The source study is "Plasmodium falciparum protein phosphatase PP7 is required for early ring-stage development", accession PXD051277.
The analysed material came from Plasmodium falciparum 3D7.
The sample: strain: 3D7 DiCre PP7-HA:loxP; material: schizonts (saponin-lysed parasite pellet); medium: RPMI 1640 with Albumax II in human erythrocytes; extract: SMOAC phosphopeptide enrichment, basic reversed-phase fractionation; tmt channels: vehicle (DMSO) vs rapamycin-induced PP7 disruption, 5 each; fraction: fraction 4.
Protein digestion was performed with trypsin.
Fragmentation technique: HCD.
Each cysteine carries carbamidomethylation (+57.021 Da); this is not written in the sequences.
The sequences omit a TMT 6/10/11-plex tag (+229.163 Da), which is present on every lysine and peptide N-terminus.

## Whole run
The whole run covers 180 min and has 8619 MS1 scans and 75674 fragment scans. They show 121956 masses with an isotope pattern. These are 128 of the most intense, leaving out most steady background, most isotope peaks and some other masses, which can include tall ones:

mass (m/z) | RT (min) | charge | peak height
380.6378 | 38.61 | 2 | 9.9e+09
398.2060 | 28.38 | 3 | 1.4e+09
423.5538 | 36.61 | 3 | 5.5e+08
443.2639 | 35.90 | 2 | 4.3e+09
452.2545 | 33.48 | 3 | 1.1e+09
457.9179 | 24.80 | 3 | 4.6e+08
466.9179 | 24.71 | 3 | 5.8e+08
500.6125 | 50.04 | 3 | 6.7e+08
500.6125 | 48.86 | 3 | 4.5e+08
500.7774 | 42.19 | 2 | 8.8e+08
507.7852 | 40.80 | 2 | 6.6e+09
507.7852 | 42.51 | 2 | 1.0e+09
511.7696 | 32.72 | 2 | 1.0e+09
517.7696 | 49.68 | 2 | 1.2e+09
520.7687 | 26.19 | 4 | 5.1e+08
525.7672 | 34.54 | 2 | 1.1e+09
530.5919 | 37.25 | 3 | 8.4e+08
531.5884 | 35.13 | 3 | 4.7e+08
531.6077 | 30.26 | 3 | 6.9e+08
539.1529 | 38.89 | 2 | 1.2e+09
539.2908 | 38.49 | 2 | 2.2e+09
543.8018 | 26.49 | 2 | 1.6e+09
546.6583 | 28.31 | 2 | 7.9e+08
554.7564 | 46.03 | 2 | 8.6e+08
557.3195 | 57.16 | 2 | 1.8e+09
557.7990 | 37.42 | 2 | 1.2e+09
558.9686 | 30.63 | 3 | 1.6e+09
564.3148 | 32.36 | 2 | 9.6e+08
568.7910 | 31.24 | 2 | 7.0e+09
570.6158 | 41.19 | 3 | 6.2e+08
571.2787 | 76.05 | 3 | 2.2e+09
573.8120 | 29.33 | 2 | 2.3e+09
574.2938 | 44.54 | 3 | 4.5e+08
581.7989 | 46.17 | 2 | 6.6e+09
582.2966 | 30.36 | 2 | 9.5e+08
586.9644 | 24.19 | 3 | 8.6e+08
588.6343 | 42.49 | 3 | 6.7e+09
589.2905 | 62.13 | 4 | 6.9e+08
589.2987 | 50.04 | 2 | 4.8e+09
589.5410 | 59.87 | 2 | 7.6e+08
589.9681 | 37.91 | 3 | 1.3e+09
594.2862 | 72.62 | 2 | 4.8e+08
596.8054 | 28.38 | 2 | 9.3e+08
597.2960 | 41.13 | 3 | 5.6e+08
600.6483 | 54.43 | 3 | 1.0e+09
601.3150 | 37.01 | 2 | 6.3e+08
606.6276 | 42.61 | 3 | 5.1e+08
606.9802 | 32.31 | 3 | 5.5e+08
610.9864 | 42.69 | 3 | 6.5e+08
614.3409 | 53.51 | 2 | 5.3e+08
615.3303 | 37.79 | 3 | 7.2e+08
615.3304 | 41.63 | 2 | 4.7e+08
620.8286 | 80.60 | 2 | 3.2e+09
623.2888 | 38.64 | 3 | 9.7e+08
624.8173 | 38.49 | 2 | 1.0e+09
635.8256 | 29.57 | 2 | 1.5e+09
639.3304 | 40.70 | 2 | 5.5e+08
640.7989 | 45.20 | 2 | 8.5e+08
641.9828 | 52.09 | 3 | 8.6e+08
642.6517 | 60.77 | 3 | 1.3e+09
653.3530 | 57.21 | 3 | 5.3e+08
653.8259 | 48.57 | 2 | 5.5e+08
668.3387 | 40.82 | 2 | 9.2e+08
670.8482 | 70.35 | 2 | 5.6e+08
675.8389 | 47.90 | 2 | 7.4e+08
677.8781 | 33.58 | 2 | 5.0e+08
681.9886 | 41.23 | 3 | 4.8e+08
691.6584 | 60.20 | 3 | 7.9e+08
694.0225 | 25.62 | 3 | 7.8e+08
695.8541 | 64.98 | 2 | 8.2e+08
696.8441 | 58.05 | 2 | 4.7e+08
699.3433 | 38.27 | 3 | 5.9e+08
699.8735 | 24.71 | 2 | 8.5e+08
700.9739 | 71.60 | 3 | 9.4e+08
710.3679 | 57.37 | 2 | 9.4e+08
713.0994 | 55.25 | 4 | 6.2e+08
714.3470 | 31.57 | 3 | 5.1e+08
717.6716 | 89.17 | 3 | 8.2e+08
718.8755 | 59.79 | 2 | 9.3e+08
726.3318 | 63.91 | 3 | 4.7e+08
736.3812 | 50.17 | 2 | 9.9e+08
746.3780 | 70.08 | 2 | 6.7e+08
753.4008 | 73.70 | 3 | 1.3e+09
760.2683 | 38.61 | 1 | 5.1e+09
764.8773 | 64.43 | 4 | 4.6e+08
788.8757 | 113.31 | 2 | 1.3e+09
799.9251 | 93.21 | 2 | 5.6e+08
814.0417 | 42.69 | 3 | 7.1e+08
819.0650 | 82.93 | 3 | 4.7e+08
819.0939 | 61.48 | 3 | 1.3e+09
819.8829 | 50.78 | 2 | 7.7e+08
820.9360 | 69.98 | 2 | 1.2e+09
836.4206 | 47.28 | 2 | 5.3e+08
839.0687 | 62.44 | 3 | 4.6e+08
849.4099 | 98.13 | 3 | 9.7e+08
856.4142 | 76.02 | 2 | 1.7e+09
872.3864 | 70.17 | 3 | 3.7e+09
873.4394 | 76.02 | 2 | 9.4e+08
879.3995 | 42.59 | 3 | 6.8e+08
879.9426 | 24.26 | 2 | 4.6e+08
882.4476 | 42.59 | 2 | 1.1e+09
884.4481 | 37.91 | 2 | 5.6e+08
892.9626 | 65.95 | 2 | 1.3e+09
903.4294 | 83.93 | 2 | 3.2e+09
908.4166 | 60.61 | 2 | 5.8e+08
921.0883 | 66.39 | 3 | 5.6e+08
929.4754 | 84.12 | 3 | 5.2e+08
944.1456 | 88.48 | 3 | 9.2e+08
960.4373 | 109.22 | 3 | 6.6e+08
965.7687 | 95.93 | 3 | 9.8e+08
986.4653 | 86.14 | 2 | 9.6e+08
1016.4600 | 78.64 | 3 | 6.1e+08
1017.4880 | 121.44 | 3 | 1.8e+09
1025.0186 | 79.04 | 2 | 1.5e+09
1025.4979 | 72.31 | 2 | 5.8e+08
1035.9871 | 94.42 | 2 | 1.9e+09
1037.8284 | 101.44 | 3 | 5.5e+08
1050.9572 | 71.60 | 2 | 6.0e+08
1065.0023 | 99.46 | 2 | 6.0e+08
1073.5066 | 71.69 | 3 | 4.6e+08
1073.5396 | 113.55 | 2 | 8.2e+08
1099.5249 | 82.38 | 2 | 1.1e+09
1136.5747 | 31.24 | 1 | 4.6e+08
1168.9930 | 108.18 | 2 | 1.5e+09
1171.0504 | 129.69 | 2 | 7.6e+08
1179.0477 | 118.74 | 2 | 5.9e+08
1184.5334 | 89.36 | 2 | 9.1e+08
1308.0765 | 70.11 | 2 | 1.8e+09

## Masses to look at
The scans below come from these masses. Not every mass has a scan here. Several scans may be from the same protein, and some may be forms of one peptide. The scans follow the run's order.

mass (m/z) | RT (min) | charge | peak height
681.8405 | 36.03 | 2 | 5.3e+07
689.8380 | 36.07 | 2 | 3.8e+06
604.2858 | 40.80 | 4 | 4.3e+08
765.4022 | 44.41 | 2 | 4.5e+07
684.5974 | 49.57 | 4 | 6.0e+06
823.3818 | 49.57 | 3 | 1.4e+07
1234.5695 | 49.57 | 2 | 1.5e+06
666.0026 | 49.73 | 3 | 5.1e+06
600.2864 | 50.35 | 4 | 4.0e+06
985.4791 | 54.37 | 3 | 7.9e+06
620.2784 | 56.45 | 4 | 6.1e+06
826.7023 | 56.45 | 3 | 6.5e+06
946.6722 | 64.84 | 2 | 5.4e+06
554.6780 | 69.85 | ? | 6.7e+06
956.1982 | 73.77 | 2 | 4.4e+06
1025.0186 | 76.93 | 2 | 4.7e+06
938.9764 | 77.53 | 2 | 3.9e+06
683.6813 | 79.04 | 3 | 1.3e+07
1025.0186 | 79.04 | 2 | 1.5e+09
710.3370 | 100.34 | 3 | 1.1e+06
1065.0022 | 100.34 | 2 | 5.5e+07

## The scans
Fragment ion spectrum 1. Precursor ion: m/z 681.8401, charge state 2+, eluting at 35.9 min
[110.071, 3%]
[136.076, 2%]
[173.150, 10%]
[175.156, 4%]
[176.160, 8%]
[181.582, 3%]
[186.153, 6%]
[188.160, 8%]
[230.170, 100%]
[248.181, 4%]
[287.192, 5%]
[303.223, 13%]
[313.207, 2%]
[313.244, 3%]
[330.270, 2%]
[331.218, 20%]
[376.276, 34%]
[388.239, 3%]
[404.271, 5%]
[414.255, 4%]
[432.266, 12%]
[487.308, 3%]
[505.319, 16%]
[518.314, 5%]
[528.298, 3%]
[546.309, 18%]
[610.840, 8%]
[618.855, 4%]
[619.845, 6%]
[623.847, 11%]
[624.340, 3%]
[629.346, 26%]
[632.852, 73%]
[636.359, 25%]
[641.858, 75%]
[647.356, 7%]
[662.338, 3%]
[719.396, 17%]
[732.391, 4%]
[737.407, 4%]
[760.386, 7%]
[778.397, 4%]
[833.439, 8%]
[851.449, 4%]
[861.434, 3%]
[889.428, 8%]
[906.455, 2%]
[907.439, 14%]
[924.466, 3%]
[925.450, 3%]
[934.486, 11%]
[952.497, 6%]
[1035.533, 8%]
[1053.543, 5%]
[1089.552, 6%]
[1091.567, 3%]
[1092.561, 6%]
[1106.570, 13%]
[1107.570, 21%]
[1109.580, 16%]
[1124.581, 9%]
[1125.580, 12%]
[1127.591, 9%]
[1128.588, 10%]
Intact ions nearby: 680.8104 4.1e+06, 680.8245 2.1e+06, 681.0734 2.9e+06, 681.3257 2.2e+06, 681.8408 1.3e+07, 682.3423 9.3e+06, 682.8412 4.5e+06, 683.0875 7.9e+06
Fragment assignments: 230.170 whole tag | 303.223 a1 | 331.218 b1 | 376.276 y1 | 404.271 a2 | 414.255 b2-H2O | 432.266 b2 | 487.308 y2-H2O | 505.319 y2 | 518.314 a3 | 528.298 b3-H2O | 546.309 b3 | 629.346 b4-H3PO4 | 632.852 p-H3PO4 2+ | 636.359 y3 | 719.396 y4-H3PO4 | 760.386 b5-H3PO4 | 833.439 y5-H3PO4 | 889.428 b6-H3PO4 | 934.486 y6-H3PO4
Putative peptide: TTNT[+79.9663]MEK
Est. probability: 98%
Other candidates: -

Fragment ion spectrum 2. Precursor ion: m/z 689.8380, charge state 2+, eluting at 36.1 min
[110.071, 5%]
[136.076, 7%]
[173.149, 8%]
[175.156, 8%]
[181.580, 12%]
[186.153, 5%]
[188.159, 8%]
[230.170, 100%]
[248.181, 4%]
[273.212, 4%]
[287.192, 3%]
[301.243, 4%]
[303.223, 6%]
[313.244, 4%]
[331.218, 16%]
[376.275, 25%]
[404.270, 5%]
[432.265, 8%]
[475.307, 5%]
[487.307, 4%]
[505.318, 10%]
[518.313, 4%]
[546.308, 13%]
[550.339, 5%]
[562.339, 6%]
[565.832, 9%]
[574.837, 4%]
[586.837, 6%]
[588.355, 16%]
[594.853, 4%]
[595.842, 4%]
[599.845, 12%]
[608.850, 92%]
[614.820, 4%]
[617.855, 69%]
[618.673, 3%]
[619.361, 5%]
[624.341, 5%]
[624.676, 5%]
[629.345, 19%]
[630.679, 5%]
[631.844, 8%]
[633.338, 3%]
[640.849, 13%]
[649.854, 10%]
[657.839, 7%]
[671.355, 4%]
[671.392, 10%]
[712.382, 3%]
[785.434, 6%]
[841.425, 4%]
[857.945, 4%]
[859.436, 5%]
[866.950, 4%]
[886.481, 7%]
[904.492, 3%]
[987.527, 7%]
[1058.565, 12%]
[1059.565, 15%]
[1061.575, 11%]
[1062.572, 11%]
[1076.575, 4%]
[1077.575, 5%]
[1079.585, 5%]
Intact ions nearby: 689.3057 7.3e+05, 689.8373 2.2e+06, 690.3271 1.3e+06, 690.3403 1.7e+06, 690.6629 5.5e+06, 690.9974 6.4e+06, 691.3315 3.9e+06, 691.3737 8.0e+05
Relative to scan 1, the neutral mass is about 16.00 Da heavier. Shared peaks include scan 1's b1, b2, b3, y1 and y2.
Fragment assignments: 230.170 whole tag | 303.223 a1 | 331.218 b1 | 376.275 y1 | 404.270 a2 | 432.265 b2 | 487.307 y2-H2O | 505.318 y2 | 518.313 a3 | 546.308 b3 | 588.355 y3-CH4SO | 629.345 b4-H3PO4 | 640.849 p-H3PO4 2+ | 657.839 p-CH4SO 2+
Putative peptide: TTNT[+79.9663]M[+15.9949]EK
Est. probability: 99%
Other candidates: -

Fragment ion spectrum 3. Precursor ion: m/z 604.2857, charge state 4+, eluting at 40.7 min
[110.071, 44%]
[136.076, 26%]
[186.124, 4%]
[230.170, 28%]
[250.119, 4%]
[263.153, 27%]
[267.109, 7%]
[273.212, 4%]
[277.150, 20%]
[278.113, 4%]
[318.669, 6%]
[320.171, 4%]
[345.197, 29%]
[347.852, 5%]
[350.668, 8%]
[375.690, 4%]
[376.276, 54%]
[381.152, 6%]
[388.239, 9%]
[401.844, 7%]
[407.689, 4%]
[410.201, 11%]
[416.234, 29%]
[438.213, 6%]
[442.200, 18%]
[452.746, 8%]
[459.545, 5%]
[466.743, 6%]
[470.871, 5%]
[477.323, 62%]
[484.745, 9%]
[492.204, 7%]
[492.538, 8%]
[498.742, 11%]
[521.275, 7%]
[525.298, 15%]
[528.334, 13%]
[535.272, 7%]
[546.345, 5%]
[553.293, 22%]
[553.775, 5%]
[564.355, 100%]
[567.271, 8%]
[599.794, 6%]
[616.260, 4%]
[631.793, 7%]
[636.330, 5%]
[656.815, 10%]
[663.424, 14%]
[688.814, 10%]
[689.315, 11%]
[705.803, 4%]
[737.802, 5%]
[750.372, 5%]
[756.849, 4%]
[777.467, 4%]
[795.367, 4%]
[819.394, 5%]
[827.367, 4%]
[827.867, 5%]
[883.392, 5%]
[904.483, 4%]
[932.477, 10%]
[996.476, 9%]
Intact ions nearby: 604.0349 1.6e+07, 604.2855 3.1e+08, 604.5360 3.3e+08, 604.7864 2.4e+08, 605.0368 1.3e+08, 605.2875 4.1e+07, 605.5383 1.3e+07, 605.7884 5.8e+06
Fragment assignments: 110.071 imm. H | 136.076 imm. Y | 230.170 whole tag | 250.119 int(NY-CO) | 267.109 int(HE) | 277.150 b3 2+ | 278.113 int(NY) | 345.197 b1 | 350.668 b4 2+ | 376.276 y1 | 381.152 int(HEN) | 388.239 a2 | 407.689 b5 2+ | 416.234 b2 | 442.200 b6-H3PO4 2+ | 477.323 y2 | 492.204 b10 3+ | 492.538 b10 3+ iso1 | 498.742 b7-H3PO4 2+ | 525.298 a3 | 546.345 y3-H2O | 553.293 b3 | 564.355 y3 | 567.271 b8-H3PO4 2+ | 616.260 b8 2+ | 631.793 b9-H3PO4 2+ | 636.330 b4-CH4SO | 663.424 y4 | 688.814 b10-H3PO4 2+ | 689.315 b10-H3PO4 2+ iso1 | 737.802 b10 2+ | 750.372 b5-CH4SO | 777.467 y5 | 827.367 b12-H3PO4 2+ | 827.867 b12-H3PO4 2+ iso1 | 883.392 b6-H3PO4 | 996.476 b7-H3PO4
Putative peptide: DAHM[+15.9949]NS[+79.9663]LHENYNVSTK
Est. probability: 99%
Other candidates: -

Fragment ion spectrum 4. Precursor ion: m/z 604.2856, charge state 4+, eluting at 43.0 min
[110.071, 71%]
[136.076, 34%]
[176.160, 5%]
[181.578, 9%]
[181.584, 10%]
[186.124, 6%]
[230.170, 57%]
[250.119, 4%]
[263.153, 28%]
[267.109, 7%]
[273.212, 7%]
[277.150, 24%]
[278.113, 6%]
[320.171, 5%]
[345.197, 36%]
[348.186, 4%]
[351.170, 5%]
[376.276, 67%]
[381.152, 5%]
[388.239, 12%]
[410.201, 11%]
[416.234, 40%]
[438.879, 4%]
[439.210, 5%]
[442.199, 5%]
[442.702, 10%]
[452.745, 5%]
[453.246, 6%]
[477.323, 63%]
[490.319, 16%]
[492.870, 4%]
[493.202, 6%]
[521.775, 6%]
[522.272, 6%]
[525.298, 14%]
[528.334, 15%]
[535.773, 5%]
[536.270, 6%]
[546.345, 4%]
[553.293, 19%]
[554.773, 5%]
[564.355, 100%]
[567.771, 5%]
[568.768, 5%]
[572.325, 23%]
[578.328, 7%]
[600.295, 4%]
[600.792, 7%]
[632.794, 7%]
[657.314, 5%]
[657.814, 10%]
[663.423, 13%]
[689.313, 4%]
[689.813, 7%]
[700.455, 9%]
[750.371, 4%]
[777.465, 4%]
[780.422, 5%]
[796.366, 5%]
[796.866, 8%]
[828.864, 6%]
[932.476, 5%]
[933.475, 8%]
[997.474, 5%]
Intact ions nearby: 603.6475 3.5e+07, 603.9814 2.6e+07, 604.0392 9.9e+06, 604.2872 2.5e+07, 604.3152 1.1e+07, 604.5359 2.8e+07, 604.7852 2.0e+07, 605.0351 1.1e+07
The same precursor as scan 3, but 2 min later. Shared peaks include that scan's b2, b3, b3 2+, y1, y2, y3, y4 and y5.
Fragment assignments: 110.071 imm. H | 136.076 imm. Y | 230.170 whole tag | 250.119 int(NY-CO) | 267.109 int(HE) | 277.150 b3 2+ | 278.113 int(NY) | 345.197 b1 | 376.276 y1 | 381.152 int(HEN) | 388.239 a2 | 416.234 b2 | 442.199 b6-H3PO4 2+ | 477.323 y2 | 525.298 a3 | 546.345 y3-H2O | 553.293 b3 | 564.355 y3 | 663.423 y4 | 750.371 b5-CH4SO | 777.465 y5 | 796.366 b5-H2O
Putative peptide: DAHM[+15.9949]NS[+79.9663]LHENYNVSTK
Est. probability: 98%
Other candidates: -

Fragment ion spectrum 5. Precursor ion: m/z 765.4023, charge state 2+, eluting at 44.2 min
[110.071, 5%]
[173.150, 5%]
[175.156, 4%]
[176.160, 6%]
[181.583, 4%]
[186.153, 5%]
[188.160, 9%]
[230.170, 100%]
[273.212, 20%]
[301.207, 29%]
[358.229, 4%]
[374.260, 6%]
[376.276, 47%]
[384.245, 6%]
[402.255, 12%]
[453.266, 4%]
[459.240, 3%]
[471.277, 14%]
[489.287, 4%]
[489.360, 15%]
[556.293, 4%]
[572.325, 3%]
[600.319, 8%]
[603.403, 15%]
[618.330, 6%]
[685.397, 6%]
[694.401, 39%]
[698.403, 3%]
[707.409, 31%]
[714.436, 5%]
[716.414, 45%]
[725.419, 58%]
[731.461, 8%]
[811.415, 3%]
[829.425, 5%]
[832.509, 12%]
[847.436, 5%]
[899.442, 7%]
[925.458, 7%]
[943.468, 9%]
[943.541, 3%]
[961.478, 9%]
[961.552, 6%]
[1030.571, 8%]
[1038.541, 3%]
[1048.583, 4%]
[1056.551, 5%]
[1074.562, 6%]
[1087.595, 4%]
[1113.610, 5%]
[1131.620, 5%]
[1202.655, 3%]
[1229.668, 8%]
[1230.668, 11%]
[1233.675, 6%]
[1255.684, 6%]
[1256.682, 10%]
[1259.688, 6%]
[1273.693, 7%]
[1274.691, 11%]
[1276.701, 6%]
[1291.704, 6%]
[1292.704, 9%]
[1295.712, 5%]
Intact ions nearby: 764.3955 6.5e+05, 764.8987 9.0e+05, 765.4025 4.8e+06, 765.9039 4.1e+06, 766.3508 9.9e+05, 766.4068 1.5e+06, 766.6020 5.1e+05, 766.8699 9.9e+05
Fragment assignments: 230.170 whole tag | 273.212 a1 | 301.207 b1 | 374.260 a2 | 376.276 y1 | 384.245 b2-H2O | 402.255 b2 | 471.277 b3-H3PO4 | 489.360 y2 | 600.319 b4-H3PO4 | 603.403 y3 | 714.436 y4-NH3 | 716.414 p-H3PO4 2+ | 731.461 y4 | 829.425 b6-H3PO4 | 832.509 y5 | 943.468 b7-H3PO4 | 943.541 y6-H2O | 961.552 y6 | 1030.571 y7-H3PO4 | 1056.551 b8-H3PO4 | 1131.620 y8-H3PO4
Putative peptide: ATS[+79.9663]ETQNIK
Est. probability: 80%
Other candidates: ATSET[+79.9663]QNIK (15%)

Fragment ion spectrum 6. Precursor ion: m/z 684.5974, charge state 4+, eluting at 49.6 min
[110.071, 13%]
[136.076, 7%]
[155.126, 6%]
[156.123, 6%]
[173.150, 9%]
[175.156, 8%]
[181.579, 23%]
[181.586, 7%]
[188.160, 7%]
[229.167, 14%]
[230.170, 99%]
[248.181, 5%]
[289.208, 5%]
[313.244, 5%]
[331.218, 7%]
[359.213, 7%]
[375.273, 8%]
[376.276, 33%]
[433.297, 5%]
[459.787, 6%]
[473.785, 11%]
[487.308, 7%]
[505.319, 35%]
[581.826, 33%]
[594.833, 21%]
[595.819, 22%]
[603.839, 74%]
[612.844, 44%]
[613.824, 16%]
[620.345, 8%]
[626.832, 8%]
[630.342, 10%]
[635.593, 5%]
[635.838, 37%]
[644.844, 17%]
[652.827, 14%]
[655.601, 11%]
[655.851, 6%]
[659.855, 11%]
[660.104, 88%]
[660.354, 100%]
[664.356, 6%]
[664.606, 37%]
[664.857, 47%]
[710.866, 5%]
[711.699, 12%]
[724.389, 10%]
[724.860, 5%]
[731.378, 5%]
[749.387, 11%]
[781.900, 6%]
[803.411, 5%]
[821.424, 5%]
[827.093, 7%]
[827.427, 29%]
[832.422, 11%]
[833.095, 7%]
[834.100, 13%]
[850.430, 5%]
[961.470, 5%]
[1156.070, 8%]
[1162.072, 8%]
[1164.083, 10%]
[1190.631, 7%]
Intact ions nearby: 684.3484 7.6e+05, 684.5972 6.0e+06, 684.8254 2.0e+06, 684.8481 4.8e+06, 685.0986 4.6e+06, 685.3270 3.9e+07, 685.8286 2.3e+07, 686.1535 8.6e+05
Fragment assignments: 230.170 whole tag | 331.218 a1 | 359.213 b1 | 376.276 y1 | 473.785 b4 2+ | 487.308 y2-H2O | 505.319 y2 | 595.819 b6 2+ | 620.345 y3 | 660.104 p-H3PO4 4+ | 660.354 p-H3PO4 4+ iso1 | 724.389 y8-H3PO4 2+ | 724.860 b8 2+ | 731.378 y4-H2O | 749.387 y4 | 781.900 y9-H3PO4 2+ | 832.422 y5-H3PO4 | 961.470 y12-H3PO4 2+ | 1190.631 b6
Putative peptide: EKTEEDEEKT[+79.9663]EDEK
Est. probability: 99%
Other candidates: -

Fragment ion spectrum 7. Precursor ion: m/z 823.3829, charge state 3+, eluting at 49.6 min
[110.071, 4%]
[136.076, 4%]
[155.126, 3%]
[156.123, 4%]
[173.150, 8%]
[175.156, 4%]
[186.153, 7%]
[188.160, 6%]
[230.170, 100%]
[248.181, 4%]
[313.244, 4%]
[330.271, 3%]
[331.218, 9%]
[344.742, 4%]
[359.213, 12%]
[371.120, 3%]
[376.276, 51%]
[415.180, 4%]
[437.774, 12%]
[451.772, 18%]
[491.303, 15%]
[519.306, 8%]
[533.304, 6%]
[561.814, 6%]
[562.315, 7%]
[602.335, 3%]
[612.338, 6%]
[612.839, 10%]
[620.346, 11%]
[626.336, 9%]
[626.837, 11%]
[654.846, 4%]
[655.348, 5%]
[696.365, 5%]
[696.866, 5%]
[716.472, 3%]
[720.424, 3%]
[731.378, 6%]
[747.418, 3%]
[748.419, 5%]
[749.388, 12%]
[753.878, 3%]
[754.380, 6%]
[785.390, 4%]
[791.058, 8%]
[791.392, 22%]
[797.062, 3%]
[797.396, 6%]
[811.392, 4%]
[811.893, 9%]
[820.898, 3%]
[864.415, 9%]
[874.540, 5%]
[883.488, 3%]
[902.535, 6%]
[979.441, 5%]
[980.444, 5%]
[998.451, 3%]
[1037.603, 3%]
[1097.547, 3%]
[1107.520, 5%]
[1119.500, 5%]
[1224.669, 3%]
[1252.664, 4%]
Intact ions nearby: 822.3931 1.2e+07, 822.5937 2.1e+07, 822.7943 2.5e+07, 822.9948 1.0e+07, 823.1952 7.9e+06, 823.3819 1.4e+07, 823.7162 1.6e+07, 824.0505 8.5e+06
Fragment assignments: 136.076 imm. Y | 230.170 whole tag | 331.218 a1 | 359.213 b1 | 376.276 y1 | 451.772 b4 2+ | 491.303 y2 | 533.304 b5 2+ | 561.814 b6 2+ | 562.315 b6 2+ iso1 | 602.335 y3-H2O | 620.346 y3 | 626.336 b7 2+ | 626.837 b7 2+ iso1 | 654.846 b8 2+ | 655.348 b8 2+ iso1 | 696.365 b9-H3PO4 2+ | 696.866 b9-H3PO4 2+ iso1 | 716.472 b2 | 731.378 y4-H2O | 749.388 y4 | 753.878 b10-H3PO4 2+ | 811.392 b11-H3PO4 2+ | 864.415 y5 | 874.540 a4 | 902.535 b4 | 979.441 y6 | 980.444 y6 iso1 | 1119.500 y8-H3PO4
Putative peptide: EKGEYGEGT[+79.9663]DDEEDK
Est. probability: 99%
Other candidates: -

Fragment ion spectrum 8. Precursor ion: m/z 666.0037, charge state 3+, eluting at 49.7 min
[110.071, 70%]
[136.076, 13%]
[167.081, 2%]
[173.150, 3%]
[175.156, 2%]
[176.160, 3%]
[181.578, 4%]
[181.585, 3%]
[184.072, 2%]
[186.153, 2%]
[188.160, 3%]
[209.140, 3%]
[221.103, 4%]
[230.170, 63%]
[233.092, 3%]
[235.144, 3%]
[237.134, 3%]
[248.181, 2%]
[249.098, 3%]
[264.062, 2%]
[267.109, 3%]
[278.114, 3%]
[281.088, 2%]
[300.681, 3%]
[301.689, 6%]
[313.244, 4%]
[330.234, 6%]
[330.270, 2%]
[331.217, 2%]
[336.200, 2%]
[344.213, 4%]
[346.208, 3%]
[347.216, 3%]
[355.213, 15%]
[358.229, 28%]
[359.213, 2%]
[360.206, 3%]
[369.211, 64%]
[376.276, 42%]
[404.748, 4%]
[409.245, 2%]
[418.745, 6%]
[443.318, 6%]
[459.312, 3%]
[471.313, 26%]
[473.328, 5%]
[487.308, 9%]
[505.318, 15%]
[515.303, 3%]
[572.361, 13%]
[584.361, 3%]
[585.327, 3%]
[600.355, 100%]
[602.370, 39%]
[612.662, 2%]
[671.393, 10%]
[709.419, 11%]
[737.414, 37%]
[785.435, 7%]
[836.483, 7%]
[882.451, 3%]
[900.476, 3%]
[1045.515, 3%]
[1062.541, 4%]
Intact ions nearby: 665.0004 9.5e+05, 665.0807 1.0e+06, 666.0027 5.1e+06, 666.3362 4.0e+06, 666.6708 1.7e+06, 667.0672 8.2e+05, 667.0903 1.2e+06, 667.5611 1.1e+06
Fragment assignments: 110.071 imm. H | 136.076 imm. Y | 209.140 int(HV-CO) | 230.170 whole tag | 237.134 int(HV) | 249.098 int(EH-H2O) | 267.109 int(EH) | 278.114 int(YN) | 301.689 y3 2+ | 330.234 a1 | 336.200 y4-H3PO4 2+ | 358.229 b1 | 360.206 b4-H2O 2+ | 369.211 b4 2+ | 376.276 y1 | 418.745 b5 2+ | 443.318 a2 | 471.313 b2 | 487.308 y2-H2O | 505.318 y2 | 572.361 a3 | 584.361 y3-H2O | 600.355 b3 | 602.370 y3 | 671.393 y4-H3PO4 | 709.419 a4 | 737.414 b4 | 785.435 y5-H3PO4 | 836.483 b5 | 1062.541 y7-H3PO4
Putative peptide: QIEHVYNNS[+79.9663]PEK
Est. probability: 99%
Other candidates: -

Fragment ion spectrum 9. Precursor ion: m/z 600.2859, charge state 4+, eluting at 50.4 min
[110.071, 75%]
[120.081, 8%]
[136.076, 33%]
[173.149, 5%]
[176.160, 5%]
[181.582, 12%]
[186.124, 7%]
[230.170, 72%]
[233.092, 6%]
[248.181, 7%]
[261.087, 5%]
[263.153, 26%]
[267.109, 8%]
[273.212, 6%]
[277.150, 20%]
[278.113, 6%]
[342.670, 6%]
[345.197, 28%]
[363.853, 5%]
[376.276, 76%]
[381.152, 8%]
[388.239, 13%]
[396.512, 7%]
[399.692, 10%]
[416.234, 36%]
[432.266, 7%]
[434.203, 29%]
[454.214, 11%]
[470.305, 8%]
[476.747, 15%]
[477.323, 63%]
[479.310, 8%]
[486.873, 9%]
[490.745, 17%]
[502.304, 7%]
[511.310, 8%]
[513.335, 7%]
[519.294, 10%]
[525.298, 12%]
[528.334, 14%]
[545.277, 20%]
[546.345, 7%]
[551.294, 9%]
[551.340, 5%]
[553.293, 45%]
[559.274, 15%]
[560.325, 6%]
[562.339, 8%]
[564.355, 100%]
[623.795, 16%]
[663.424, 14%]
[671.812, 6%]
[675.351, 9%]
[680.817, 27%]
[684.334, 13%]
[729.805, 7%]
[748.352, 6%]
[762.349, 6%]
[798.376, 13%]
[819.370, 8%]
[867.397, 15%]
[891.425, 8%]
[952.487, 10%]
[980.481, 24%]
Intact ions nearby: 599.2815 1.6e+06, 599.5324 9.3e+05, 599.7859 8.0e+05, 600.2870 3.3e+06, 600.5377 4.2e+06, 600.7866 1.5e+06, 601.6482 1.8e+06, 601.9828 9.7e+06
Against scan 4, this peptide measures about 16.00 Da lighter. Recurring here: that scan's b1, b2, b3, b3 2+, y1, y2, y3 and y4.
Fragment assignments: 110.071 imm. H | 136.076 imm. Y | 230.170 whole tag | 267.109 int(HE) | 277.150 b3 2+ | 278.113 int(NY) | 342.670 b4 2+ | 345.197 b1 | 376.276 y1 | 381.152 int(HEN) | 388.239 a2 | 399.692 b5 2+ | 416.234 b2 | 434.203 b6-H3PO4 2+ | 477.323 y2 | 486.873 b10 3+ | 490.745 b7-H3PO4 2+ | 525.298 a3 | 546.345 y3-H2O | 553.293 b3 | 559.274 b8-H3PO4 2+ | 564.355 y3 | 623.795 b9-H3PO4 2+ | 663.424 y4 | 680.817 b10-H3PO4 2+ | 684.334 b4 | 729.805 b10 2+ | 762.349 b11-H3PO4 2+ | 798.376 b5 | 819.370 b12-H3PO4 2+ | 867.397 b6-H3PO4 | 980.481 b7-H3PO4
Putative peptide: DAHMNS[+79.9663]LHENYNVSTK
Est. probability: 99%
Other candidates: -

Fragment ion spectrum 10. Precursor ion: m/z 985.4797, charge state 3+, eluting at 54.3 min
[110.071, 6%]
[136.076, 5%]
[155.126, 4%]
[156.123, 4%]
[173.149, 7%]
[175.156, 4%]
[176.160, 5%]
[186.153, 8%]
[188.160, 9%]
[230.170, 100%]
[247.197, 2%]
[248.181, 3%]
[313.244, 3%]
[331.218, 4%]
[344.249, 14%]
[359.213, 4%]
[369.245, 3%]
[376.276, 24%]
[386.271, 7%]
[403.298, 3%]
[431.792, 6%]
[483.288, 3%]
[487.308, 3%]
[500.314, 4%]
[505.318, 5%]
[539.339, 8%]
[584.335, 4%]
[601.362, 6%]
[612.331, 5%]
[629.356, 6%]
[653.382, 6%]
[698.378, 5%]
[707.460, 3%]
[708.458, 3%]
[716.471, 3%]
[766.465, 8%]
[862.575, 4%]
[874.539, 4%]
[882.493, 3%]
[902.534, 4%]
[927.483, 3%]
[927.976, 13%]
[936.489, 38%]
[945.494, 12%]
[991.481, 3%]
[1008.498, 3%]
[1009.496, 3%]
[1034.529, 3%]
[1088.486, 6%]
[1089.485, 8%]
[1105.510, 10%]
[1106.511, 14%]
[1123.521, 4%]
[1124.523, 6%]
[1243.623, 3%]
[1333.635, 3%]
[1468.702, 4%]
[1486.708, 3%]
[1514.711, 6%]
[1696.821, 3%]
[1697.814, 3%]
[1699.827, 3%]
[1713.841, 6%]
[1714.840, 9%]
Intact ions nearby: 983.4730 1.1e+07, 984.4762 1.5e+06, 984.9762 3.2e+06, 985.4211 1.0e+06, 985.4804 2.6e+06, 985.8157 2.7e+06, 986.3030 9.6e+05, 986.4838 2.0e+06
Relative to scan 7, this peptide measures about 486.29 Da heavier. The peaks in common include that scan's b1, b2, b4 and y1.
Fragment assignments: 136.076 imm. Y | 230.170 whole tag | 331.218 a1 | 359.213 b1 | 376.276 y1 | 431.792 y3 2+ | 487.308 y2-H2O | 505.318 y2 | 716.471 b2 | 862.575 y3 | 874.539 a4 | 902.534 b4
Putative peptide: EKGEY[+79.9663]GEGTDDEEDKEK
Est. probability: 50%
Other candidates: EKGEYGEGT[+79.9663]DDEEDKEK (40%)

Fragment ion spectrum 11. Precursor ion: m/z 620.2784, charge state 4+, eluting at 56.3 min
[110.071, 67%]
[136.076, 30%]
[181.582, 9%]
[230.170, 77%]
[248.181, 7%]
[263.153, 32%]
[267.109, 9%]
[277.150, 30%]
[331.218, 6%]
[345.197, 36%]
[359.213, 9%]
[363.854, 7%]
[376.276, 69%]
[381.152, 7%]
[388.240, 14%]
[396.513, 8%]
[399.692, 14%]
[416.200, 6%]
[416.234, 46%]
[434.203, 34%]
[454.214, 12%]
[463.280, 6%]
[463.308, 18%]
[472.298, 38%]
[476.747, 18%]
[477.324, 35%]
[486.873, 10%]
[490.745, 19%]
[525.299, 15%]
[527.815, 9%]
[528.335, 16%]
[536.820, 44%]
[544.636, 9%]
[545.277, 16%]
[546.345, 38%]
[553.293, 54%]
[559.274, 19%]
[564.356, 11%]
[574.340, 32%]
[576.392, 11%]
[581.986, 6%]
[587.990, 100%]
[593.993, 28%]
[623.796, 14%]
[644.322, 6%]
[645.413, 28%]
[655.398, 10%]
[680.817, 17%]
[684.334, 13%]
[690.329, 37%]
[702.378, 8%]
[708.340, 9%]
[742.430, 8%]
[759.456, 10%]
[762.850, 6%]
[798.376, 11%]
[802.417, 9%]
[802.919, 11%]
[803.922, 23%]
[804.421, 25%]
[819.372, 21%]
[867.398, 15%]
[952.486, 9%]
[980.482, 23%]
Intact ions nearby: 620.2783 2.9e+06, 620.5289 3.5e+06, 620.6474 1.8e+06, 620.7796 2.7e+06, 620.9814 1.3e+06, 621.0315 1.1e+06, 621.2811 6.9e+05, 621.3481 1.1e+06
Compared with scan 9, this peptide measures about 79.97 Da heavier. Shared peaks include that scan's b3, b3 2+, b4, b5, b5 2+, b10 3+, y1 and y2. Shifted by that mass: scan 9's y3 to 644.322.
Fragment assignments: 110.071 imm. H | 136.076 imm. Y | 230.170 whole tag | 267.109 int(HE) | 277.150 b3 2+ | 345.197 b1 | 376.276 y1 | 381.152 int(HEN) | 388.240 a2 | 399.692 b5 2+ | 416.234 b2 | 434.203 b6-H3PO4 2+ | 477.324 y2 | 486.873 b10 3+ | 490.745 b7-H3PO4 2+ | 525.299 a3 | 546.345 y3-H3PO4 | 553.293 b3 | 559.274 b8-H3PO4 2+ | 623.796 b9-H3PO4 2+ | 644.322 y3 | 645.413 y4-H3PO4 | 680.817 b10-H3PO4 2+ | 684.334 b4 | 759.456 y5-H3PO4 | 798.376 b5 | 819.372 b12-H3PO4 2+ | 867.398 b6-H3PO4 | 980.482 b7-H3PO4
Putative peptide: DAHMNS[+79.9663]LHENYNVS[+79.9663]TK
Est. probability: 98%
Other candidates: -

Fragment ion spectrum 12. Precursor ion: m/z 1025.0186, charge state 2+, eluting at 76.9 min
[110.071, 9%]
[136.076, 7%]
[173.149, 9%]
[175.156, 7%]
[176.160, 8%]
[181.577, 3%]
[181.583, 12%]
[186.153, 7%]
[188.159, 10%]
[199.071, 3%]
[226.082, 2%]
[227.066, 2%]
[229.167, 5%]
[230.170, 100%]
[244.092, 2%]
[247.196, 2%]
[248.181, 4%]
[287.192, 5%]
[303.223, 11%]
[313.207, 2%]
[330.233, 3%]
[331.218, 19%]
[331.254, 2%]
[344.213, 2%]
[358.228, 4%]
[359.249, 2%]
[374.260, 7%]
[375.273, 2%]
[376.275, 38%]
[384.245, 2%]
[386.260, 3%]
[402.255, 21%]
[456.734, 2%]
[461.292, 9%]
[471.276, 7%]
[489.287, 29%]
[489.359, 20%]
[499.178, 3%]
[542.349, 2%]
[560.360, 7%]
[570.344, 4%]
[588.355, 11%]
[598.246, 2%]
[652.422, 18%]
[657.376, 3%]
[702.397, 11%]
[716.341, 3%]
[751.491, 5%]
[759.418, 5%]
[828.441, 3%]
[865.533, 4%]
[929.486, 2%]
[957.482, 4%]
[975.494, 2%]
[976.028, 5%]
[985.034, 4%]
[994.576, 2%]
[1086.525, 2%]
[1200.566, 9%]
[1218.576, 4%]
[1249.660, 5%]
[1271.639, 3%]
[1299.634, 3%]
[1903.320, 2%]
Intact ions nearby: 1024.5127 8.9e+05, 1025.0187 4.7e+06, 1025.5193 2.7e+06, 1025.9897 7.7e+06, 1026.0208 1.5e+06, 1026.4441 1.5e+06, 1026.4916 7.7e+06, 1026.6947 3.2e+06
Fragment assignments: 136.076 imm. Y | 226.082 int(EN-H2O) | 230.170 whole tag | 244.092 int(EN) | 303.223 a1 | 331.218 b1 | 359.249 y1-NH3 | 374.260 a2 | 376.275 y1 | 384.245 b2-H2O | 402.255 b2 | 461.292 a3 | 471.276 b3-H2O | 489.287 b3 | 489.359 y2 | 560.360 a4 | 570.344 b4-H2O | 588.355 b4 | 652.422 y3 | 702.397 b5 | 751.491 y4 | 759.418 b6 | 828.441 b7-H3PO4 | 865.533 y5 | 957.482 b8-H3PO4 | 976.028 p-H3PO4 2+ | 994.576 y6 | 1086.525 b9-H3PO4 | 1200.566 b10-H3PO4 | 1249.660 y9-H3PO4 | 1299.634 b11-H3PO4
Putative peptide: TASVNGS[+79.9663]EENVYLK
Est. probability: 99%
Other candidates: -

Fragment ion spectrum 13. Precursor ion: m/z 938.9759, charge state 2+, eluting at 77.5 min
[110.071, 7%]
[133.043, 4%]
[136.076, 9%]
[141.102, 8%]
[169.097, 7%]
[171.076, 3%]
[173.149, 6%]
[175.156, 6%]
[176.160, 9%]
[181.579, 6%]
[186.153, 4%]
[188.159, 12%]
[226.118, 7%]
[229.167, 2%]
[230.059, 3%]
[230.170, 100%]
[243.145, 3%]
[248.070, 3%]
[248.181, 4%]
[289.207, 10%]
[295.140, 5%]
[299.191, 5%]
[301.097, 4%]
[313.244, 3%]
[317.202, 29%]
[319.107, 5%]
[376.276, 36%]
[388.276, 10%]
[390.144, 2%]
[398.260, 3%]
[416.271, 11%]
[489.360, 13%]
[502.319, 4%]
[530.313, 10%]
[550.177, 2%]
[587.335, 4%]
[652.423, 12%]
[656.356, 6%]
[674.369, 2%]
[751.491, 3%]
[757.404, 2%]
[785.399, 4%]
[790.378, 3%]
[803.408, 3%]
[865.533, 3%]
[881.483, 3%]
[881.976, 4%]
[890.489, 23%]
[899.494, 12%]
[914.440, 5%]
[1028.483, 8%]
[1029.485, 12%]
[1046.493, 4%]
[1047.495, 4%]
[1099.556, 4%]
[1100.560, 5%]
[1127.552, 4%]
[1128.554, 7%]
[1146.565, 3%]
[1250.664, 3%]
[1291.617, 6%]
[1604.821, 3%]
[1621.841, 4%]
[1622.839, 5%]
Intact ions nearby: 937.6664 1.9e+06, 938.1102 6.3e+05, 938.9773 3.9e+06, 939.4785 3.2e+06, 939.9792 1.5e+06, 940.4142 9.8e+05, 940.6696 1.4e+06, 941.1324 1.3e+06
Relative to scan 12, this peptide measures about 172.09 Da lighter. Recurring here: that scan's y1, y2, y3, y4 and y5. Moved by the same mass: scan 12's b3 to 317.202 (b1 here), b4 to 416.271 (b2 here), b5 to 530.313 (b3 here), b6 to 587.335 (b4 here).
Fragment assignments: 136.076 imm. Y | 230.170 whole tag | 289.207 a1 | 317.202 b1 | 376.276 y1 | 388.276 a2 | 398.260 b2-H2O | 416.271 b2 | 489.360 y2 | 502.319 a3 | 530.313 b3 | 587.335 b4 | 652.423 y3 | 656.356 b5-H3PO4 | 751.491 y4 | 785.399 b6-H3PO4 | 865.533 y5 | 914.440 b7-H3PO4 | 1028.483 b8-H3PO4 | 1127.552 b9-H3PO4
Putative peptide: SVNGS[+79.9663]EENVYLK
Est. probability: 99%
Other candidates: -

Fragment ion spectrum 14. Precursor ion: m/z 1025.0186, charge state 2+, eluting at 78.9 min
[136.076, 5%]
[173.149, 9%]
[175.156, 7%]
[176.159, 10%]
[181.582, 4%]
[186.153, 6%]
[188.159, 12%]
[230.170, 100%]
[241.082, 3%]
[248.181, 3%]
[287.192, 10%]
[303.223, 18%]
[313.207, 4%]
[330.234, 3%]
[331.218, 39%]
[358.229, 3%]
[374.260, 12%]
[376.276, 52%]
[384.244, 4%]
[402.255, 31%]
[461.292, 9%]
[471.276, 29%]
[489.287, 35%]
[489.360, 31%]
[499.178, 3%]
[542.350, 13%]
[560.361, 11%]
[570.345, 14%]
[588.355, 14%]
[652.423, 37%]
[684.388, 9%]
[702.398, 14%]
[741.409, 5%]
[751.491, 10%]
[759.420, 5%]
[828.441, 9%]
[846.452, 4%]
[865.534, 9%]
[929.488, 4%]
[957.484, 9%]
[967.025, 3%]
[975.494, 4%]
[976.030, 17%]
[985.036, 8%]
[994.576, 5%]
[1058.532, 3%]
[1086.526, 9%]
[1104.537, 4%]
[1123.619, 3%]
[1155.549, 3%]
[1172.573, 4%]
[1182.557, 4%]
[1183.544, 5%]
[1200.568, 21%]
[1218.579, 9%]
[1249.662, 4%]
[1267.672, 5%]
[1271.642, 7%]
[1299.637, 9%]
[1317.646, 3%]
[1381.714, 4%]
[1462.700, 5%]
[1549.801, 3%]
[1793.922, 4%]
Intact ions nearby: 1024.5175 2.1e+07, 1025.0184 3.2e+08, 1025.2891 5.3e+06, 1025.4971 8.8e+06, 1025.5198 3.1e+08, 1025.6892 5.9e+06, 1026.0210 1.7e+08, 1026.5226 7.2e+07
Same precursor as scan 12, but 2 min later. The peaks in common include scan 12's b5, b6, y1, y2, y3, y4, y5 and y6.
Fragment assignments: 136.076 imm. Y | 230.170 whole tag | 303.223 a1 | 331.218 b1 | 374.260 a2 | 376.276 y1 | 384.244 b2-H2O | 402.255 b2 | 461.292 a3 | 471.276 b3-H2O | 489.287 b3 | 489.360 y2 | 560.361 a4 | 570.345 b4-H2O | 588.355 b4 | 652.423 y3 | 684.388 b5-H2O | 702.398 b5 | 741.409 b6-H2O | 751.491 y4 | 759.420 b6 | 828.441 b7-H3PO4 | 865.534 y5 | 957.484 b8-H3PO4 | 976.030 p-H3PO4 2+ | 994.576 y6 | 1086.526 b9-H3PO4 | 1123.619 y7 | 1200.568 b10-H3PO4 | 1249.662 y9-H3PO4 | 1299.637 b11-H3PO4 | 1462.700 b12-H3PO4 | 1549.801 y12-H3PO4
Putative peptide: TASVNGS[+79.9663]EENVYLK
Est. probability: 99%
Other candidates: -

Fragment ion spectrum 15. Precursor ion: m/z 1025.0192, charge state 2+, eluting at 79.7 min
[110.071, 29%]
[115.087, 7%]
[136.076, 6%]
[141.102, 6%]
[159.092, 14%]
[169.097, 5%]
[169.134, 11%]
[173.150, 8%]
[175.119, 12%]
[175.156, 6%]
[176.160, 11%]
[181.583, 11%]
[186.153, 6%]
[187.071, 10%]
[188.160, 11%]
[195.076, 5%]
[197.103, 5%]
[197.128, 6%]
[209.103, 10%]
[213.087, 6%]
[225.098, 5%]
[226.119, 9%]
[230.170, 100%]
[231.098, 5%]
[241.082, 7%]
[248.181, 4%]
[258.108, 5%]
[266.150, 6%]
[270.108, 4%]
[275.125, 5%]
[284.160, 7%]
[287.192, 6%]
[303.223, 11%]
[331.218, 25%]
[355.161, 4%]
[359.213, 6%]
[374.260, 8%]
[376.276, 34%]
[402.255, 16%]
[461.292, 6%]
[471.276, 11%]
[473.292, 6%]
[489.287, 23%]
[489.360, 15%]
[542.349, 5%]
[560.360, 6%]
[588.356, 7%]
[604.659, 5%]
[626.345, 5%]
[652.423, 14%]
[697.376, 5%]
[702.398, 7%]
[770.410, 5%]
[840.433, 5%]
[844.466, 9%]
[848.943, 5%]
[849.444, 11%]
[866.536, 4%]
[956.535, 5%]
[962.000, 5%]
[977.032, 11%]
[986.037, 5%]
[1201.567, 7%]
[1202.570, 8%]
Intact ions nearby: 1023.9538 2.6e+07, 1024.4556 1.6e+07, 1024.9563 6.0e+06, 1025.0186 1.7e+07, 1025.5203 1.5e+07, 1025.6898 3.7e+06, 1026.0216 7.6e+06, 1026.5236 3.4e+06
Same precursor as scan 12, but 3 min later. Recurring here: that scan's b1, b2, b3, b4, b5, y1, y2 and y3.
Fragment assignments: 136.076 imm. Y | 230.170 whole tag | 303.223 a1 | 331.218 b1 | 374.260 a2 | 376.276 y1 | 402.255 b2 | 461.292 a3 | 471.276 b3-H2O | 489.287 b3 | 489.360 y2 | 560.360 a4 | 588.356 b4 | 652.423 y3 | 702.398 b5
Putative peptide: TASVNGS[+79.9663]EENVYLK
Est. probability: 98%
Other candidates: -

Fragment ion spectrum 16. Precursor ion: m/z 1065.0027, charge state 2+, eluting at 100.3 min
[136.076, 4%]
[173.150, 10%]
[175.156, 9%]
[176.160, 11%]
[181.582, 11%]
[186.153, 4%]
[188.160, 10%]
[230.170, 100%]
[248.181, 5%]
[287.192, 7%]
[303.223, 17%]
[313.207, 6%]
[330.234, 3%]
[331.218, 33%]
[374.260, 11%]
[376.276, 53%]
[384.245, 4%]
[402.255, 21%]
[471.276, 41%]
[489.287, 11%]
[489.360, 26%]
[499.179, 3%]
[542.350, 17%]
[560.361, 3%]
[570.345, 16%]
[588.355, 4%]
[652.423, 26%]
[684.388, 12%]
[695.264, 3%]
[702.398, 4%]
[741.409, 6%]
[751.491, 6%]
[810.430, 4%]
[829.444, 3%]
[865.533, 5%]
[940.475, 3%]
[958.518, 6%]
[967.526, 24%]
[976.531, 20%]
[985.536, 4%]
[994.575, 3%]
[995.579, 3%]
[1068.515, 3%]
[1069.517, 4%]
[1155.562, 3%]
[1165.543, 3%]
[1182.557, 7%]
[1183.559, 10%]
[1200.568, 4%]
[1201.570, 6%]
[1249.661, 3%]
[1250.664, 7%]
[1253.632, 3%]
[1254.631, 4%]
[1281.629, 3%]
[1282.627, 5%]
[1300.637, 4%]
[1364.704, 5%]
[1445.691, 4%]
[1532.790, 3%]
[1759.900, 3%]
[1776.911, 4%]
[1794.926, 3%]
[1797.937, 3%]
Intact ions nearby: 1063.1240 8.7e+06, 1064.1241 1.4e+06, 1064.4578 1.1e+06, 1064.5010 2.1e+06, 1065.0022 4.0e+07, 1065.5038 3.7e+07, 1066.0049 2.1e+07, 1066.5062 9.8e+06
Compared with scan 15, this peptide measures about 79.97 Da heavier. The peaks in common include that scan's b1, b2, y1, y2 and y3.
Fragment assignments: 136.076 imm. Y | 230.170 whole tag | 303.223 a1 | 331.218 b1 | 374.260 a2 | 376.276 y1 | 384.245 b2-H2O | 402.255 b2 | 471.276 b3-H3PO4 | 489.360 y2 | 570.345 b4-H3PO4 | 652.423 y3 | 684.388 b5-H3PO4 | 741.409 b6-H3PO4 | 751.491 y4 | 865.533 y5 | 994.575 y6 | 995.579 y6 iso1 | 1249.661 y9-H3PO4
Putative peptide: TAS[+79.9663]VNGS[+79.9663]EENVYLK
Est. probability: 99%
Other candidates: -

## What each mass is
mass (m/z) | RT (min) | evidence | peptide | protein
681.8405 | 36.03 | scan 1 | TTNT[+79.9663]MEK | Translation-enhancing factor (O96127)
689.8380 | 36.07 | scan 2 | TTNT[+79.9663]M[+15.9949]EK | Translation-enhancing factor (O96127)
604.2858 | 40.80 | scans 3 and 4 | DAHM[+15.9949]NS[+79.9663]LHENYNVSTK | Uncharacterized protein (Q8IHW1)
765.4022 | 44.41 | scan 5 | ATS[+79.9663]ETQNIK (site uncertain) | Uncharacterized protein (Q8IHW1)
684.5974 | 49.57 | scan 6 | EKTEEDEEKT[+79.9663]EDEK | Translation-enhancing factor (O96127)
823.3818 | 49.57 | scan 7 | EKGEYGEGT[+79.9663]DDEEDK | Translation-enhancing factor (O96127)
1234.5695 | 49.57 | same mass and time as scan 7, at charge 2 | EKGEYGEGT[+79.9663]DDEEDK | Translation-enhancing factor (O96127)
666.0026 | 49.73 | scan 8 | QIEHVYNNS[+79.9663]PEK | Translation-enhancing factor (O96127)
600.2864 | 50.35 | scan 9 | DAHMNS[+79.9663]LHENYNVSTK | Uncharacterized protein (Q8IHW1)
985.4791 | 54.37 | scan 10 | EKGEY[+79.9663]GEGTDDEEDKEK (site uncertain) | Translation-enhancing factor (O96127)
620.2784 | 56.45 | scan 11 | DAHMNS[+79.9663]LHENYNVS[+79.9663]TK | Uncharacterized protein (Q8IHW1)
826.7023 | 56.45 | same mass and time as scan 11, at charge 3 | DAHMNS[+79.9663]LHENYNVS[+79.9663]TK | Uncharacterized protein (Q8IHW1)
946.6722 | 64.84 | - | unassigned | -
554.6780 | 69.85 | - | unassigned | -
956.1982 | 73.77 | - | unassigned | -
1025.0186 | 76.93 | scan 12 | TASVNGS[+79.9663]EENVYLK | Uncharacterized protein (Q8IHW1)
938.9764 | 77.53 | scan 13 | SVNGS[+79.9663]EENVYLK | Uncharacterized protein (Q8IHW1)
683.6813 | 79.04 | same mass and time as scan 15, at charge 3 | TASVNGS[+79.9663]EENVYLK | Uncharacterized protein (Q8IHW1)
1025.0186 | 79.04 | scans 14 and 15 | TASVNGS[+79.9663]EENVYLK | Uncharacterized protein (Q8IHW1)
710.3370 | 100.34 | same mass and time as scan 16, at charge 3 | TAS[+79.9663]VNGS[+79.9663]EENVYLK | Uncharacterized protein (Q8IHW1)
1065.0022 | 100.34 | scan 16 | TAS[+79.9663]VNGS[+79.9663]EENVYLK | Uncharacterized protein (Q8IHW1)

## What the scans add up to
- Scans 1, 2, 6, 7, 8 and 10: 5 peptides of Translation-enhancing factor (PF3D7_0202400, O96127). These scans cover residues 256-262, 468-481, 497-513 and 930-941 of its 1192 residues.
- Scans 3, 4, 5, 9, 11, 12, 13, 14, 15 and 16: 4 peptides of Uncharacterized protein (PF3D7_1140400, Q8IHW1). These scans cover residues 2-40 of its 167 residues.